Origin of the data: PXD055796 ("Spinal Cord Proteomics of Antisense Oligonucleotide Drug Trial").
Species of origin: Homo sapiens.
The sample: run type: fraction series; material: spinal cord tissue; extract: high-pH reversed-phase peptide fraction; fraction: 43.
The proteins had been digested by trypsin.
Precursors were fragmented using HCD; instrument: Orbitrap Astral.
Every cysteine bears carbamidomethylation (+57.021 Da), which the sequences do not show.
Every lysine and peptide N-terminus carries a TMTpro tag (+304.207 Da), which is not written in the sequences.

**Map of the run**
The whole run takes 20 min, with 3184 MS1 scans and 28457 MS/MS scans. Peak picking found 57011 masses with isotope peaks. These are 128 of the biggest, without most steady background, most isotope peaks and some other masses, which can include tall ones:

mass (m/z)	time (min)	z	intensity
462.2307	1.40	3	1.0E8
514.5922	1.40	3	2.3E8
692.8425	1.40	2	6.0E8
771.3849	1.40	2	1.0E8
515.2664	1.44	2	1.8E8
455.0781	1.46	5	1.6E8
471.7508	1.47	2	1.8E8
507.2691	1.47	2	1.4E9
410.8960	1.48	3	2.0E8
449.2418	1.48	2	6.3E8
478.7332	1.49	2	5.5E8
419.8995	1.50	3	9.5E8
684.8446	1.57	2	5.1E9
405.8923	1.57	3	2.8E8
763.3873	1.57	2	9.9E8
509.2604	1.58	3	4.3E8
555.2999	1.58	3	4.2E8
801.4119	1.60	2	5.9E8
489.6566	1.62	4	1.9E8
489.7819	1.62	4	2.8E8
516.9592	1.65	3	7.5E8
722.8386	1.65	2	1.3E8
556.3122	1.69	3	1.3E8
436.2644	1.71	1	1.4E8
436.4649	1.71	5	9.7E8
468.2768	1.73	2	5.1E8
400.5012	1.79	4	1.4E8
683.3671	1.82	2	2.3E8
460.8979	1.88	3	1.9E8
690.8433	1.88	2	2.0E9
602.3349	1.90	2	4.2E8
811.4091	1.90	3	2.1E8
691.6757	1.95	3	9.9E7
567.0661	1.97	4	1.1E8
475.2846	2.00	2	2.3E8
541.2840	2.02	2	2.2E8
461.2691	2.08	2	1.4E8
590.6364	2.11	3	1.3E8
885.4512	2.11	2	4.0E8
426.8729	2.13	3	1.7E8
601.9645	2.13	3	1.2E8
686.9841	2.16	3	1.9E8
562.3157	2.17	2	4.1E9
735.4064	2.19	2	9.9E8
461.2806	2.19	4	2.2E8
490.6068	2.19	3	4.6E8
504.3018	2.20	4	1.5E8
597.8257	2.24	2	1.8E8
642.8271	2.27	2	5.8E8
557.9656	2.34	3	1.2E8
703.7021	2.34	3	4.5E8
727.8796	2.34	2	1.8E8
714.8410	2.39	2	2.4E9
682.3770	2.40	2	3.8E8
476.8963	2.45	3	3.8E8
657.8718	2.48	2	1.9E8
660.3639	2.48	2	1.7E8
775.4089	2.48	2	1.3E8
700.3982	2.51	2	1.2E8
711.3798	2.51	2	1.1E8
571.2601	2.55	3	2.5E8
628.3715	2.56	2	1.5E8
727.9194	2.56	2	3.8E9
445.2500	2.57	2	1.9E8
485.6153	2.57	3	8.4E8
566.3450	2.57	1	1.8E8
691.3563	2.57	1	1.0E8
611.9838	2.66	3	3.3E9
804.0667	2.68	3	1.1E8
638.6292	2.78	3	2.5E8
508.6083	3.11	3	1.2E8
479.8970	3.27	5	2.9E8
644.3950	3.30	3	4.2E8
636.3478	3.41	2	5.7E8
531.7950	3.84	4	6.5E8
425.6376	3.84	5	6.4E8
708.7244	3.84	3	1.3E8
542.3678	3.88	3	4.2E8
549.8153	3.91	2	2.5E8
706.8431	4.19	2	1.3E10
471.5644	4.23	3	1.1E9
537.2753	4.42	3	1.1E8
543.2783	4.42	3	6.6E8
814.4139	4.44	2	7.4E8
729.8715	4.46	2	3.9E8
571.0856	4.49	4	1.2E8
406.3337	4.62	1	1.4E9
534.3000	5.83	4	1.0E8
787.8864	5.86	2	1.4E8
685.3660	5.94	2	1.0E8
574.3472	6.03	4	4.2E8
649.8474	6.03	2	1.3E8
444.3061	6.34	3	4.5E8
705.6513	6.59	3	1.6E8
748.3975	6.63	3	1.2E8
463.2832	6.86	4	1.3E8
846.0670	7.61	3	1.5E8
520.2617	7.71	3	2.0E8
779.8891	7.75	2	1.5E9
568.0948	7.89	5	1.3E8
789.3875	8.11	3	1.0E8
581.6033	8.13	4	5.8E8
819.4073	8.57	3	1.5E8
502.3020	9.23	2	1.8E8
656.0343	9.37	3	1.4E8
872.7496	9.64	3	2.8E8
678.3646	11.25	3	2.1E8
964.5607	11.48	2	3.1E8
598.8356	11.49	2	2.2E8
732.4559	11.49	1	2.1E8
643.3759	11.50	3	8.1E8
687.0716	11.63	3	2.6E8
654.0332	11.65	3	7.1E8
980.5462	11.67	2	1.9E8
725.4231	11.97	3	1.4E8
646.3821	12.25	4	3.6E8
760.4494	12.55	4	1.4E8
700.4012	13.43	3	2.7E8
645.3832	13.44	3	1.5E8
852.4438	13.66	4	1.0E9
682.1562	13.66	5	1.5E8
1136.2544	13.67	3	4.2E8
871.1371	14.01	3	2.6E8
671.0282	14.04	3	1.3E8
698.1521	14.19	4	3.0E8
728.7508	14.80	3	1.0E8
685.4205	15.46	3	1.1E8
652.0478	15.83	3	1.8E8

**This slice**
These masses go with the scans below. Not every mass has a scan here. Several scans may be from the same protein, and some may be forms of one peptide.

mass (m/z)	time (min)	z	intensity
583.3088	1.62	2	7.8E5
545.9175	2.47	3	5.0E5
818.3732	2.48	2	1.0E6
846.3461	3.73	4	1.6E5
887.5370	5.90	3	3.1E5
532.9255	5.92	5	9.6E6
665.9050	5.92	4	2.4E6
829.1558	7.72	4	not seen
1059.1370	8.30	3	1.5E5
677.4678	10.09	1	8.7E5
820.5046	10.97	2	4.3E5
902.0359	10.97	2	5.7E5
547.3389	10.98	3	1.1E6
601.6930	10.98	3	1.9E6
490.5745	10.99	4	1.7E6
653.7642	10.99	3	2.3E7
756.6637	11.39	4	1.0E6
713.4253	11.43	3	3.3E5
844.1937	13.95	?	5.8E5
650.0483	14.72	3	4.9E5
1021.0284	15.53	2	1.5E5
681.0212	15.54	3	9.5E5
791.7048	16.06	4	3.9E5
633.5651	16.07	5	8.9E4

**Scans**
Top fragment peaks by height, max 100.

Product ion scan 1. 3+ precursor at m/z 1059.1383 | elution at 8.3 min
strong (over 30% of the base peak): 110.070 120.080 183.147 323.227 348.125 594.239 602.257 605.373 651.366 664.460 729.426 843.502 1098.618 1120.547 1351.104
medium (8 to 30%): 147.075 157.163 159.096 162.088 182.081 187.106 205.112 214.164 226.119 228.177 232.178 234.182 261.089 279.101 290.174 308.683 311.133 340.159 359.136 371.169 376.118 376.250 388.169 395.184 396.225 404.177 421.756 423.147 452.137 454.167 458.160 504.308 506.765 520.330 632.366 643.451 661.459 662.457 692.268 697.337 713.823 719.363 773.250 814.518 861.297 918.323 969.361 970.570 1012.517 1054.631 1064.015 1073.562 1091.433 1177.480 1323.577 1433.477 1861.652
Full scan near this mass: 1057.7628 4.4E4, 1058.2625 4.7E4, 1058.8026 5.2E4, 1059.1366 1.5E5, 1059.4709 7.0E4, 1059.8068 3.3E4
Rank 1: no confident match

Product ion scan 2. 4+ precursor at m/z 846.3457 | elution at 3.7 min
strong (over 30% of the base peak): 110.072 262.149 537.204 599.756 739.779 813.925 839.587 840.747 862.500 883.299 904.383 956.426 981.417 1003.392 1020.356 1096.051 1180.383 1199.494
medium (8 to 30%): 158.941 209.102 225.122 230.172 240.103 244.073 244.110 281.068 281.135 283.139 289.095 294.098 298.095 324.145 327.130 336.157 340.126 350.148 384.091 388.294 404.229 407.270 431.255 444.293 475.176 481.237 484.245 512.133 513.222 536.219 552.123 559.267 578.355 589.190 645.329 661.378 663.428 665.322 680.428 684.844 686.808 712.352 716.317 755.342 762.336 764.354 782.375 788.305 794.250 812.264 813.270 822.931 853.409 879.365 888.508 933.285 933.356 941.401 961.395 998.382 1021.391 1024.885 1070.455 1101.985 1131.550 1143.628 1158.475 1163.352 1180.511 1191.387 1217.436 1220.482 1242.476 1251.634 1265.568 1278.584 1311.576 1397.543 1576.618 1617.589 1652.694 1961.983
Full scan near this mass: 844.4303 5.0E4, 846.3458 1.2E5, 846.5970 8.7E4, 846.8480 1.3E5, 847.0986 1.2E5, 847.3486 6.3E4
Rank 1: TCSECQELHWGDPGLQCHACDCDSR, confident, 99%
Protein: Laminin subunit beta-2 (LAMB2, P55268)
Labelled peaks:
  110.072 immonium H
  1020.356 y8
  262.149 y2
  981.417 b14++
  1199.494 b7
  739.779 y12++
  883.299 y7
  1180.383 y9
  904.383 b12++
  537.204 y4
  716.317 b9-H2O++
  1101.985 b16++
  812.264 y6
  788.305 y13++
  764.354 b4-H2O
  1070.455 b6
  794.250 y6-H2O
  1163.352 y9-NH3
  327.130 int GDPG

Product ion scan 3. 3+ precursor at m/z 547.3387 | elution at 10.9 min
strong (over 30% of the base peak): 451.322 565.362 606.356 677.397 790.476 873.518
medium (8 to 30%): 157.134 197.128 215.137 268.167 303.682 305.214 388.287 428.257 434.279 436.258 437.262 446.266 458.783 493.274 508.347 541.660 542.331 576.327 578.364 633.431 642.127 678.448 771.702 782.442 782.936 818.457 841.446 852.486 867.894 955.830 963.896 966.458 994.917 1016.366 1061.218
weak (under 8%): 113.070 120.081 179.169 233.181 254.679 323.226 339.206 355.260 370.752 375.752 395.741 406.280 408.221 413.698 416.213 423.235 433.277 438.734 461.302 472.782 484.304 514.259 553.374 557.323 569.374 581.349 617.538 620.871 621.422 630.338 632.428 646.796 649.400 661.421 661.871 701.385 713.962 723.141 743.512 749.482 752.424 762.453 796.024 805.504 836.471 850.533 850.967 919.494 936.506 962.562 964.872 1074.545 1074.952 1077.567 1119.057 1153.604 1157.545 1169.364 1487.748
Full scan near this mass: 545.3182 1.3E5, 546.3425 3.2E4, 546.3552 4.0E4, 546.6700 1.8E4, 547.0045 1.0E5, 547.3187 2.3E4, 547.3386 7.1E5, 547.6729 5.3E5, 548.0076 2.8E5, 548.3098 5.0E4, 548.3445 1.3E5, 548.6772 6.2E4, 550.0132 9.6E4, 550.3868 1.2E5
Rank 1: MGLALTALNK, confident, 99%
Protein: Small glutamine-rich tetratricopeptide repeat-containing protein beta (SGTB, Q96EQ0)
Labelled peaks:
  677.397 b4
  606.356 b3
  565.362 y2
  790.476 b5
  873.518 b6-H2O
  451.322 y1
  678.448 y3
  197.128 int LT-H2O
  541.660 prec-NH3+++
  493.274 b2
  436.258 b1
  578.364 a3
  305.214 whole tag
  215.137 int LT
  661.421 y3-NH3
  850.533 y5
  749.482 y4
  962.562 b7
  649.400 a4

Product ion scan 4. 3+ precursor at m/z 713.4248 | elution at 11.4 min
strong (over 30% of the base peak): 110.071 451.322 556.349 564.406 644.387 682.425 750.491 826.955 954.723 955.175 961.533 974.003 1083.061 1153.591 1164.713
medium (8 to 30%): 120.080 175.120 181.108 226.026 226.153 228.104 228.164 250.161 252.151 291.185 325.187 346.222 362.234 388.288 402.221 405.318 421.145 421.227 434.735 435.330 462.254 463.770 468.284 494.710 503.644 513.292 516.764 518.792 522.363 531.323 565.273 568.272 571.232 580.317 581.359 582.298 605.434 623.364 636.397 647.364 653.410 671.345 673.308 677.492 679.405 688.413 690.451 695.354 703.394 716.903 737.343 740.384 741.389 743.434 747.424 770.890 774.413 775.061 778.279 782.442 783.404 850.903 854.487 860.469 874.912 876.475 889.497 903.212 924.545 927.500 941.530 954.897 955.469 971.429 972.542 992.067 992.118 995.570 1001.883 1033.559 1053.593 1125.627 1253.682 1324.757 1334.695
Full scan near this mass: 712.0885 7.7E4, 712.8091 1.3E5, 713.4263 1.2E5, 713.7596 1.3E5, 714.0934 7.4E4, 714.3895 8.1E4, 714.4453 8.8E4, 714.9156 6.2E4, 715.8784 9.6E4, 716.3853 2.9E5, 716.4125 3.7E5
Rank 1: YLCISLAQAHILK, confident, 99%
Protein: eEF1A lysine and N-terminal methyltransferase (METTL13, Q8N6R0)
Labelled peaks:
  110.071 immonium H
  564.406 y2
  451.322 y1
  677.492 y3
  854.487 b4
  741.389 b3
  581.359 b2
  1253.682 b8
  690.451 y10-H2O++
  1125.627 b7
  468.284 b1

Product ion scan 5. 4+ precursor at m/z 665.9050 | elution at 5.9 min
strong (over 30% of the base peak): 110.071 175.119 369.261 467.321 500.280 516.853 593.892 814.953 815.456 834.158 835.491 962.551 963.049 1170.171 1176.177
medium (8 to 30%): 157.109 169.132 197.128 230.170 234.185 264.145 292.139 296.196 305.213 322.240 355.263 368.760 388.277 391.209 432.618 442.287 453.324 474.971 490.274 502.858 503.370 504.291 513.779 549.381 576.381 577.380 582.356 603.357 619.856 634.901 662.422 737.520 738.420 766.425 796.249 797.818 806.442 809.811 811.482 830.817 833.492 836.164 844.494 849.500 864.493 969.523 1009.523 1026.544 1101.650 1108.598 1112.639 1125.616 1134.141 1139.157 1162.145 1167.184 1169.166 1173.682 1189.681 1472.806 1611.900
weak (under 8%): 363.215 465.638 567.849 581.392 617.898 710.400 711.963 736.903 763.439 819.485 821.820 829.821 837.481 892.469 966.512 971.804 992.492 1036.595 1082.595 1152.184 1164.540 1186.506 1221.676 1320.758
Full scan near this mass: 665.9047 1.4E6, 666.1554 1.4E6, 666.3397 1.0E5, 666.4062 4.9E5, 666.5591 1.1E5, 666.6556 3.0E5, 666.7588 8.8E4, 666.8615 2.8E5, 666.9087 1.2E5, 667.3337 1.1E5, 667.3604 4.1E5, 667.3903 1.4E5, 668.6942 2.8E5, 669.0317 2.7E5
Rank 1: KPVVPGHVLVCPLRPVER, confident, 99%
Protein: Bis(5'-adenosyl)-triphosphatase (FHIT, P49789)
Labelled peaks:
  815.456 y14++ isotope
  814.953 y14++
  963.049 y17++ isotope
  369.261 b1++
  175.119 y1
  467.321 b3++
  962.551 y17++
  516.853 b4++
  110.071 immonium H
  500.280 y4
  593.892 b6++
  766.425 y13++
  864.493 y15++
  662.422 b7++
  849.500 y7-NH3
  292.139 int PGH
  391.209 int VPGH
  619.856 y10++
  1009.523 y8-NH3
  474.971 b8+++
  1026.544 y8
  305.213 whole tag
  737.520 b1
  504.291 int PGHVL
  806.442 y14-NH3++
  1108.598 y9-NH3
  603.357 int PGHVLV
  1125.616 y9
  513.779 y8++
  296.196 int PVV
  157.109 y1-H2O
  1611.900 y14-NH3
  711.963 b8++
  1221.676 y10-NH3
  1320.758 y11-NH3

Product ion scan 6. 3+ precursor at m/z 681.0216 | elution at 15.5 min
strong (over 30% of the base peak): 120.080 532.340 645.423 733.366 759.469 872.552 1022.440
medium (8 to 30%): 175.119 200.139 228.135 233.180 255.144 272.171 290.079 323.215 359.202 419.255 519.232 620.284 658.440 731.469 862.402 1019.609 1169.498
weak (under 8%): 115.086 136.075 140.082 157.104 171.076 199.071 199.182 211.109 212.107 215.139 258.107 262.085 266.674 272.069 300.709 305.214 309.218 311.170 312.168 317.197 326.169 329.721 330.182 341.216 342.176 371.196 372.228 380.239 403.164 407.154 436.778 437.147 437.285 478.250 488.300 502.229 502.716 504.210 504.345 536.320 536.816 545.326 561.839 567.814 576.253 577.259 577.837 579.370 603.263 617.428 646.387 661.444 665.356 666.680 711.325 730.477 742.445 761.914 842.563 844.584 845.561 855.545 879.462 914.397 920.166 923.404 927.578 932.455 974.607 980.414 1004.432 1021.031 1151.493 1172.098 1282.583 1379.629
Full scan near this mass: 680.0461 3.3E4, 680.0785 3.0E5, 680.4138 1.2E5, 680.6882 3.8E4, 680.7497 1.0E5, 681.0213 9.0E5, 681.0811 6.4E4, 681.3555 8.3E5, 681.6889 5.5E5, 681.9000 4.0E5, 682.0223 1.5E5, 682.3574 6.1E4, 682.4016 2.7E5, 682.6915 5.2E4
Rank 1: NLLNLFCELTCSPR, confident, 99%
Protein: NPC intracellular cholesterol transporter 1 (NPC1, O15118)
Labelled peaks:
  759.469 b4
  532.340 b2
  120.080 immonium F
  1022.440 y8
  645.423 b3
  733.366 y6
  872.552 b5
  419.255 b1
  1169.498 y9
  620.284 y5
  519.232 y4
  272.171 y2
  255.144 y2-NH3
  290.079 int CE
  862.402 y7
  359.202 y3
  175.119 y1
  228.135 int LN
  200.139 int LN-CO
  731.469 a4
  1019.609 b6
  1021.031 prec++
  617.428 a3
  403.164 int CEL
  504.345 a2
  262.085 int TC
  603.263 y5-NH3
  305.214 whole tag
  342.176 y3-NH3
  437.147 int FCE
  215.139 int LT
  1282.583 y10
  1379.629 y11-NH3
  504.210 int CELT
  576.253 y9-H2O++
  1151.493 y9-H2O
  502.716 y8-H2O++
  341.216 int LLN
  272.069 int CE-H2O
  742.445 b4-NH3
  1004.432 y8-H2O

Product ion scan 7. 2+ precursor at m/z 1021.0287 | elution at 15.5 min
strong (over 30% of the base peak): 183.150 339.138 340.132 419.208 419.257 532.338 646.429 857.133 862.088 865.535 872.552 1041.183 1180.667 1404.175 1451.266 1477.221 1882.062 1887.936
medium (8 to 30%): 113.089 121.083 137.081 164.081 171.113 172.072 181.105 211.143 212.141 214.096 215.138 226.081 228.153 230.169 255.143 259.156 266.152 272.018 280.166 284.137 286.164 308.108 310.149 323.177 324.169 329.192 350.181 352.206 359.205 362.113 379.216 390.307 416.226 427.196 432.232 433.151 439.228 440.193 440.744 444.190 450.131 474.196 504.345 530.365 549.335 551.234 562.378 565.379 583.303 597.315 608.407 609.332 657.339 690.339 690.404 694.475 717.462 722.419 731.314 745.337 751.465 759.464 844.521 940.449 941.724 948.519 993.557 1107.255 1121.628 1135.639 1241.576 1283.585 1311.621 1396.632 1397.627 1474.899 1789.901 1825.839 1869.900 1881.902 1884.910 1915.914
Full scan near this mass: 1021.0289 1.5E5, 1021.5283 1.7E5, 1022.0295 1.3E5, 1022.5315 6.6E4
The same neutral mass as scan 6, in a different charge state and at about the same time. Recurring here: that scan's b1, b2, b4, b5 and y3.
Rank 1: NLLNLFCELTCSPR, likely, 65%
Protein: NPC intracellular cholesterol transporter 1 (NPC1, O15118), if the peptide is right
Labelled peaks:
  419.257 b1
  872.552 b5
  532.338 b2
  759.464 b4
  1397.627 y11 isotope
  359.205 y3
  1396.632 y11
  255.143 y2-NH3
  504.345 a2

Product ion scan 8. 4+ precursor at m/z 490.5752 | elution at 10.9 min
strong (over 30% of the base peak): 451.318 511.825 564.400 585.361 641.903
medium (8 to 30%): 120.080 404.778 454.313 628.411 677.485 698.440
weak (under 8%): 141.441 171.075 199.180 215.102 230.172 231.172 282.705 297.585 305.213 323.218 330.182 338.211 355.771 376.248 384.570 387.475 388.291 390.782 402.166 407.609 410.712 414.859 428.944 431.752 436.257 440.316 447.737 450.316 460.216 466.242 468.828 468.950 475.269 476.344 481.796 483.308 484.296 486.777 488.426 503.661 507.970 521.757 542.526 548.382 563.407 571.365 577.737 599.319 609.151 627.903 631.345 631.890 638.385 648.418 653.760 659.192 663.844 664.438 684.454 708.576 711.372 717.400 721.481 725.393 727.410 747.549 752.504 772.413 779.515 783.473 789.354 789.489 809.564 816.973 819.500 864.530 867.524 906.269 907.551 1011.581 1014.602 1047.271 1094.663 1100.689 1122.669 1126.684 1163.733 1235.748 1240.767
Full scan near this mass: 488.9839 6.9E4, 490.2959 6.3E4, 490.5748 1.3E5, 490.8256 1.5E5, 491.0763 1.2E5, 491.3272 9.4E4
Rank 1: AKVDFILLK, confident, 99%
Protein: Tenascin-R (TNR, Q92752)
Labelled peaks:
  511.825 b4++
  451.318 y1
  585.361 b5++
  641.903 b6++
  564.400 y2
  120.080 immonium F
  698.440 b7++
  404.778 b2++
  454.313 b3++
  677.485 y3
  282.705 y2++
  305.213 whole tag
  376.248 b1
  653.760 prec+++
  215.102 int VD

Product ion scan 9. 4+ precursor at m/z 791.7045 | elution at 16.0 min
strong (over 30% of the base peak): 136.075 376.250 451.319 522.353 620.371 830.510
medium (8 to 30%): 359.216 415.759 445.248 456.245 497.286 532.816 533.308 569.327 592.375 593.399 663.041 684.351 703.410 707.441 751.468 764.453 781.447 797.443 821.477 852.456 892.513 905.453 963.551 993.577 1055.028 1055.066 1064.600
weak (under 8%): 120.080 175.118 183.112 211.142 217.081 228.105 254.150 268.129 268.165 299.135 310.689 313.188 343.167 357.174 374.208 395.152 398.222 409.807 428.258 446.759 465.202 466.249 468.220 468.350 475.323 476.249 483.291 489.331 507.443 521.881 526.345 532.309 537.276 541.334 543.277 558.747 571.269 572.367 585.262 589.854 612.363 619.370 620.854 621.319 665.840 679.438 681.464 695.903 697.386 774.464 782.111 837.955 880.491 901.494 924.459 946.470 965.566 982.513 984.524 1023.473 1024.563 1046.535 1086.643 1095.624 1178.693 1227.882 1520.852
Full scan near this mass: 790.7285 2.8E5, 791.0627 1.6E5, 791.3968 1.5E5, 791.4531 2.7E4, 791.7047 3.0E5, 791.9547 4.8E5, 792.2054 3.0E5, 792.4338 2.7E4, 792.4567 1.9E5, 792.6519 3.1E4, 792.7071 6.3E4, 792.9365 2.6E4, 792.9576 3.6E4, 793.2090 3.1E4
Rank 1: APFPLYALQVDPSTGLLIAAGGGGAAK, confident, 99%
Protein: Guanine nucleotide-exchange factor SEC12 (PREB, Q9HCU5)
Labelled peaks:
  620.371 b3
  136.075 immonium Y
  451.319 y1
  376.250 b1
  830.510 b5
  522.353 y2
  963.551 y9
  764.453 y6
  892.513 y8
  993.577 b6
  1064.600 b7
  707.441 y5
  569.327 int PSTGLL
  821.477 y7
  456.245 int LQVD
  593.399 y3
  592.375 a3
  880.491 y17++
  446.759 y8++
  120.080 immonium F
  774.464 y15++
  313.188 int ALQ
  211.142 int PL
  374.208 int PLY
  476.249 int YALQ

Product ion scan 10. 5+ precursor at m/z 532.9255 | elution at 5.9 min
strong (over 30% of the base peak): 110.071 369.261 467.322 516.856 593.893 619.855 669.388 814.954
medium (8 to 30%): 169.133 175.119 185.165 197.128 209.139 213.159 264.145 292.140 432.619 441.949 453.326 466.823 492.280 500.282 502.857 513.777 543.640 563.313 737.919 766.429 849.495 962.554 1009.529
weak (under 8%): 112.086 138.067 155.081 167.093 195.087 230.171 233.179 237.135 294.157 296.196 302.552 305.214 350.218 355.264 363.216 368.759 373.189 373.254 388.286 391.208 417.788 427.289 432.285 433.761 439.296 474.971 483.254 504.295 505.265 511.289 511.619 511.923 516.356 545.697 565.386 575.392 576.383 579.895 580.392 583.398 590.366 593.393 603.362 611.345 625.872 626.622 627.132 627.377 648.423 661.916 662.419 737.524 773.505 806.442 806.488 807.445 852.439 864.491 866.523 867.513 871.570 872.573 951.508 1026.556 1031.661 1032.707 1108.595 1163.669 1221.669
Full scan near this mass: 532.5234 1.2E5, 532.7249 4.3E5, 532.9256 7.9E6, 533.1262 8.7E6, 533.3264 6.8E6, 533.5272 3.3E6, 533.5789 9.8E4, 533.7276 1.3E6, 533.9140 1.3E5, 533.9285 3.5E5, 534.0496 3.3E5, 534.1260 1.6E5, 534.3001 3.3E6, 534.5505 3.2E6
The same neutral mass as scan 5, at another charge and at about the same time. The peaks in common include that scan's y4, y8, y8++, y10++, y13++, y14++, y15++ and y17++.
Rank 1: KPVVPGHVLVCPLRPVER, confident, 99%
Protein: Bis(5'-adenosyl)-triphosphatase (FHIT, P49789)
Labelled peaks:
  619.855 y10++
  110.071 immonium H
  516.856 b4++
  669.388 y11++
  593.893 b6++
  467.322 b3++
  814.954 y14++
  369.261 b1++
  175.119 y1
  563.313 y9++
  766.429 y13++
  492.280 y12+++
  543.640 y14+++
  500.282 y4
  169.133 int PV-CO
  213.159 int VL
  292.140 int PGH
  849.495 y7-NH3
  197.128 int PV
  737.919 y12++
  962.554 y17++
  209.139 int HV-CO
  513.777 y8++
  441.949 b7+++
  185.165 int VL-CO
  1009.529 y8-NH3
  505.265 y8-NH3++
  305.214 whole tag
  433.761 y7++
  237.135 int HV
  662.419 b7++
  391.208 int VPGH
  167.093 int GH-CO
  737.524 b1
  864.491 y15++
  195.087 int GH
  474.971 b8+++
  504.295 int PGHVL
  294.157 int GHV
  350.218 int HVL
  1032.707 b4
  1108.595 y9-NH3
  1026.556 y8
  112.086 immonium R-NH3
  417.788 b2++
  373.189 int LVC
  806.442 y14-NH3++
  565.386 b5++
  296.196 int PVV
  155.081 int PG
  483.254 y4-NH3
  603.362 int PGHVLV
  511.289 y13+++
  545.697 b10+++
  866.523 y7
  611.345 y10-NH3++
  1221.669 y10-NH3

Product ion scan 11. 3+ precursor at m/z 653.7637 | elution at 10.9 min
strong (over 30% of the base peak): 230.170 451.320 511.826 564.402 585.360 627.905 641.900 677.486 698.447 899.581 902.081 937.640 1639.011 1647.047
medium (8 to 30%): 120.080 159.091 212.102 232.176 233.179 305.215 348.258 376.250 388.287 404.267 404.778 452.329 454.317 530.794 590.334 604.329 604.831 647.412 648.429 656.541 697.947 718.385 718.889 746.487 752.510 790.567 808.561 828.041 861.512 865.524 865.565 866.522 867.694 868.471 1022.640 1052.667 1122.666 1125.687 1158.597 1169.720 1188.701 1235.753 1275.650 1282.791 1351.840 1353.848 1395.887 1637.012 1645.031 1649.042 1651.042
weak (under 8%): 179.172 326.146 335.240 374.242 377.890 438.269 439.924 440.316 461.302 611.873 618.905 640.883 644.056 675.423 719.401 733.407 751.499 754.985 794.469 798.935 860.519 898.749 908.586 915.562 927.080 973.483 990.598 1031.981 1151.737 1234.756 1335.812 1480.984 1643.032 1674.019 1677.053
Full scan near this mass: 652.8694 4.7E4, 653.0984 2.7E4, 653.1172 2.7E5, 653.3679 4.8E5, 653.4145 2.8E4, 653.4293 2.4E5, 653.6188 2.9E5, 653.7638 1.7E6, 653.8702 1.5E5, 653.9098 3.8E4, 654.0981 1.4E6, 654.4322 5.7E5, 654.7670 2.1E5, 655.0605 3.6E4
Same neutral mass as scan 8, in a different charge state and at about the same time. The peaks in common include scan 8's b3++, b4++, b5++, b6++, b7++, y1, y2 and y3.
Rank 1: AKVDFILLK, confident, 99%
Protein: Tenascin-R (TNR, Q92752)
Labelled peaks:
  451.320 y1
  511.826 b4++
  641.900 b6++
  585.360 b5++
  677.486 y3
  564.402 y2
  698.447 b7++
  937.640 y5
  790.567 y4
  305.215 whole tag
  1169.720 b5
  376.250 b1
  1052.667 y6
  1395.887 b7
  1282.791 b6
  454.317 b3++
  348.258 a1
  1022.640 b4
  746.487 b8-NH3++
  120.080 immonium F
  404.778 b2++
  808.561 b2
  1151.737 y7
  374.242 int FIL
  754.985 b8++
  794.469 int KVDF

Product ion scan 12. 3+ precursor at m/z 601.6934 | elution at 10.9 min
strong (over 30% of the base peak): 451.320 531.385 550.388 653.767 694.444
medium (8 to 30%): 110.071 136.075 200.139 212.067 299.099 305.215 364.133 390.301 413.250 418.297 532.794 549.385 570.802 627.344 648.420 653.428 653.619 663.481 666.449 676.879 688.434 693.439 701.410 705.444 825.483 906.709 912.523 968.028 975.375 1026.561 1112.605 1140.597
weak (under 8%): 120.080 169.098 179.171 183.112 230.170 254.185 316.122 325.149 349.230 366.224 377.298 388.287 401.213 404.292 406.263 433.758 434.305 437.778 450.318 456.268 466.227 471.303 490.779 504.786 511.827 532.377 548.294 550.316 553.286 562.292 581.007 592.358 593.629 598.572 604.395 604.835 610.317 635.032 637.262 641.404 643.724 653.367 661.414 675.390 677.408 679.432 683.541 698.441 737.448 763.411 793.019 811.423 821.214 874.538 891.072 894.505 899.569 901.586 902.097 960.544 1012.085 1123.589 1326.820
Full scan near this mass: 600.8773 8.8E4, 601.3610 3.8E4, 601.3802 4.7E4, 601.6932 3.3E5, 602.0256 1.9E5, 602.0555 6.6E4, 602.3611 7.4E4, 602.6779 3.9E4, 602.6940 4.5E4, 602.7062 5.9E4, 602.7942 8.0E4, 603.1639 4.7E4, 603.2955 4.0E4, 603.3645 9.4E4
Rank 1: ILYMSNNLVK, confident, 99%
Protein: Dynein axonemal light chain 1 (DNAL1, Q4LDG9)
Labelled peaks:
  451.320 y1
  550.388 y2
  694.444 b3
  531.385 b2
  825.483 b4
  418.297 b1
  136.075 immonium Y
  1026.561 b6
  305.215 whole tag
  1112.605 a7
  1140.597 b7
  666.449 a3
  663.481 y3
  390.301 a1
  912.523 b5
  532.377 y2-H2O
  894.505 b5-H2O
  316.122 int SNN
  1123.589 b7-NH3
  874.538 y5-NH3

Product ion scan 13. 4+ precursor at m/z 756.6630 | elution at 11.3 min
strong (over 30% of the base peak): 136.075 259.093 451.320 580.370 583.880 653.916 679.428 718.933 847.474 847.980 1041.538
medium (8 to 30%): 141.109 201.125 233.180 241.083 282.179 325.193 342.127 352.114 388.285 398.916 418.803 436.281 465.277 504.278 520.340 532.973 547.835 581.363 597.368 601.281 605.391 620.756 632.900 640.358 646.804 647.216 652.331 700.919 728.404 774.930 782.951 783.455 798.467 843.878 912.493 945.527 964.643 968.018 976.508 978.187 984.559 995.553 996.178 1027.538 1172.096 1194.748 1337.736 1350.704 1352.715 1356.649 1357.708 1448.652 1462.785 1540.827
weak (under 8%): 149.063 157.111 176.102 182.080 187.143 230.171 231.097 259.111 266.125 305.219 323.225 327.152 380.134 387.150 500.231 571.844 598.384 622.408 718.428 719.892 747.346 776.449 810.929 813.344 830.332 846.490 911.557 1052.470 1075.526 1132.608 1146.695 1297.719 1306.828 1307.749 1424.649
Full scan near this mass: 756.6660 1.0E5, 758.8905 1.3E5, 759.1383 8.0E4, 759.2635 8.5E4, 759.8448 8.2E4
Rank 1: no peptide assigned

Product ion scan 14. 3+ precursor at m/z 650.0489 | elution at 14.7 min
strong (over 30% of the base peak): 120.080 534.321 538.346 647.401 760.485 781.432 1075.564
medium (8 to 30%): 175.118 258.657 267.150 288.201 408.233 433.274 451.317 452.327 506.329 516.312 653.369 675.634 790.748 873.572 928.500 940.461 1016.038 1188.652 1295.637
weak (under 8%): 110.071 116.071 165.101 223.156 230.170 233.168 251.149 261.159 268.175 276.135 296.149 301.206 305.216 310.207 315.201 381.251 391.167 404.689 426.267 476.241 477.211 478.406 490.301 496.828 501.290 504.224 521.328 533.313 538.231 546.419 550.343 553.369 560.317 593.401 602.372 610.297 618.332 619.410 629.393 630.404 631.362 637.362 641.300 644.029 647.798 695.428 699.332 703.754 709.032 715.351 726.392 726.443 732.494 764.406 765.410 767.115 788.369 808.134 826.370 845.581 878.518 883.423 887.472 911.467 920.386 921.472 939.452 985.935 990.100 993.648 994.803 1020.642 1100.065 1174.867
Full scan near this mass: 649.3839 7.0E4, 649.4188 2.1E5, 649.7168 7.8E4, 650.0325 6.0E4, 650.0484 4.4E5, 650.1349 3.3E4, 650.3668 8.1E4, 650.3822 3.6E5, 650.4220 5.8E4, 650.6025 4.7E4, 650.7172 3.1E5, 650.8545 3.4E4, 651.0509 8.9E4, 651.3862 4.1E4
Rank 1: QTLLIFFQDLHIR, confident, 99%
Protein: Protein OSCP1 (OSCP1, Q8WVF1)
Labelled peaks:
  647.401 b3
  760.485 b4
  120.080 immonium F
  534.321 b2
  1075.564 y8
  781.432 y6
  538.346 y4
  928.500 y7
  873.572 b5
  433.274 b1
  1188.652 y9
  408.233 y3-NH3
  653.369 y5
  516.312 b2-H2O
  175.118 y1
  288.201 y2
  506.329 a2
  732.494 a4
  110.071 immonium H
  261.159 y4-NH3++
  1020.642 b6
  305.216 whole tag
  629.393 b3-H2O
  223.156 int LH-CO
  845.581 a5
  878.518 b12-H2O++
  619.410 a3
  911.467 y7-NH3
  276.135 int FQ
  538.231 int FFQD
  764.406 y6-NH3
  251.149 int LH

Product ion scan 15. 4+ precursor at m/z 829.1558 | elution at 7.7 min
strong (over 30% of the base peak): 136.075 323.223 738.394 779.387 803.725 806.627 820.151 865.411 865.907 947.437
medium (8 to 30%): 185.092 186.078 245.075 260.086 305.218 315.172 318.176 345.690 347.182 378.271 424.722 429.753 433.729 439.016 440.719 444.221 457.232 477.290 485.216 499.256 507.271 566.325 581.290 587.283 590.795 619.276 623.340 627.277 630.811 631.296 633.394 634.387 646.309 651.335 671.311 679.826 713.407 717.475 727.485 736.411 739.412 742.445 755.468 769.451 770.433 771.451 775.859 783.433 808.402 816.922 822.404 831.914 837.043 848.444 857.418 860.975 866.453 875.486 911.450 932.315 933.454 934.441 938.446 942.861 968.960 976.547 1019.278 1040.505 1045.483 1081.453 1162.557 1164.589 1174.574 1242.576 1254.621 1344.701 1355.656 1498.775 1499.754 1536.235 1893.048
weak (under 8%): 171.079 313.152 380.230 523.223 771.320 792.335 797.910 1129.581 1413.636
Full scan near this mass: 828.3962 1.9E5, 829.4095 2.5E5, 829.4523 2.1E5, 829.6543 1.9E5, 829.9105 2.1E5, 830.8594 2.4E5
Rank 1: TVQHQDCSPLSGDYVIEDVQGDDK, probable, 90%
Protein: eEF1A lysine and N-terminal methyltransferase (METTL13, Q8N6R0)
Labelled peaks:
  738.394 y4
  865.411 b13++
  136.075 immonium Y
  779.387 b11++
  433.729 y5++
  1242.576 b8-H2O
  866.453 y5
  587.283 b7++
  848.444 y5-H2O
  507.271 b6++
  770.433 b4
  457.232 int VIED
  938.446 b14-NH3++
  378.271 a1
  630.811 b8++
  260.086 int SGD
  424.722 y5-H2O++
  633.394 b3

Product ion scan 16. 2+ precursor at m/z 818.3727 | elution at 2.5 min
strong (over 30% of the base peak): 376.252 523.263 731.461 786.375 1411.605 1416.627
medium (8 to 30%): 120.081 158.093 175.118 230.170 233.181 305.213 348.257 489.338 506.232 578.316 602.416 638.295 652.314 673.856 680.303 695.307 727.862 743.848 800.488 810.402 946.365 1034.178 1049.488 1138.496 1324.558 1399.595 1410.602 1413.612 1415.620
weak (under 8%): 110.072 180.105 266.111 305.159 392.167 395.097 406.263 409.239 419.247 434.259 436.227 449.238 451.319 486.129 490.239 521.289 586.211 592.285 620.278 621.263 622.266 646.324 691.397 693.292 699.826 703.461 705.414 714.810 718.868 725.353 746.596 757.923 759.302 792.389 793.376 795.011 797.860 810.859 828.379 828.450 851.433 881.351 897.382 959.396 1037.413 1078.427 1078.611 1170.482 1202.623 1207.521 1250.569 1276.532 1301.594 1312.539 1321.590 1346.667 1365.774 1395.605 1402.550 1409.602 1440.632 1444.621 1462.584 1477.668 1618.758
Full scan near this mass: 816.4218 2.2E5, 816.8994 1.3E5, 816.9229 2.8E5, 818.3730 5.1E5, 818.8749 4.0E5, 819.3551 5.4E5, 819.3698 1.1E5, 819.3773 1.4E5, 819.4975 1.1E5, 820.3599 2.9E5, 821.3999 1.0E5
Rank 1: ESGICM(+15.99)DSGGFR, confident, 99%
Protein: Secernin-2 (SCRN2, Q96FV2)
Labelled peaks:
  786.375 prec-CH4SO++
  523.263 y5
  175.118 y1
  1049.488 b7-CH4SO
  120.081 immonium F
  638.295 y6
  578.316 b3
  506.232 y5-NH3
  305.213 whole tag
  1138.496 y11-CH4SO
  158.093 y1-NH3
  521.289 b2
  691.397 b4
  1250.569 b10-CH4SO
  434.259 b1
  436.227 y4
  406.263 a1
  851.433 b5
  305.159 y2-NH3
  620.278 y6-H2O
  621.263 y6-NH3

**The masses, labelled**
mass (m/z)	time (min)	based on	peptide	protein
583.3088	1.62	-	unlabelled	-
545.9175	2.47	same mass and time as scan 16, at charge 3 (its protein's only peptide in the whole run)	ESGICM(+15.99)DSGGFR	SCRN2 (rests on one peptide)
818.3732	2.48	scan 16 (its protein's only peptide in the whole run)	ESGICM(+15.99)DSGGFR	SCRN2 (rests on one peptide)
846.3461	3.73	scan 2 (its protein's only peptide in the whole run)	TCSECQELHWGDPGLQCHACDCDSR	LAMB2 (rests on one peptide)
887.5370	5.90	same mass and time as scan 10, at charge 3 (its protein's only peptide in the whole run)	KPVVPGHVLVCPLRPVER	FHIT (rests on one peptide)
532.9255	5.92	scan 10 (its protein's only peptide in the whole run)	KPVVPGHVLVCPLRPVER	FHIT (rests on one peptide)
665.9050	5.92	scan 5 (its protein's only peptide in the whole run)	KPVVPGHVLVCPLRPVER	FHIT (rests on one peptide)
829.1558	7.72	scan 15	TVQHQDCSPLSGDYVIEDVQGDDK	METTL13
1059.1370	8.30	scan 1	unlabelled	-
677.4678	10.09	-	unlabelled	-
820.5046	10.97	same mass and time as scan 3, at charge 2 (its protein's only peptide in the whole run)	MGLALTALNK	SGTB (rests on one peptide)
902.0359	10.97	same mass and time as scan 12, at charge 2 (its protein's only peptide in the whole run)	ILYMSNNLVK	DNAL1 (rests on one peptide)
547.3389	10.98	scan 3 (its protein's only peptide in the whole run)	MGLALTALNK	SGTB (rests on one peptide)
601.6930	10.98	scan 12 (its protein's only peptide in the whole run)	ILYMSNNLVK	DNAL1 (rests on one peptide)
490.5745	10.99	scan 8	AKVDFILLK	TNR
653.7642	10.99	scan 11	AKVDFILLK	TNR
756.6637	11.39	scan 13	unlabelled	-
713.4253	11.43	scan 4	YLCISLAQAHILK	METTL13
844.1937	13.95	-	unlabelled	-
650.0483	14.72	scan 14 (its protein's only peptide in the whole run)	QTLLIFFQDLHIR	OSCP1 (rests on one peptide)
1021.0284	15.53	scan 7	NLLNLFCELTCSPR (uncertain)	NPC1, if the peptide is right
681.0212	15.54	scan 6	NLLNLFCELTCSPR	NPC1
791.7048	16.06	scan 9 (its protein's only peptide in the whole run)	APFPLYALQVDPSTGLLIAAGGGGAAK	PREB (rests on one peptide)
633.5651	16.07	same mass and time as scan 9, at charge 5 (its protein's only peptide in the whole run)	APFPLYALQVDPSTGLLIAAGGGGAAK	PREB (rests on one peptide)

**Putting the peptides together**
- Scans 4 and 15: 2 peptides of eEF1A lysine and N-terminal methyltransferase (METTL13, Q8N6R0). These scans cover residues 156-168 and 385-408 of its 699 residues.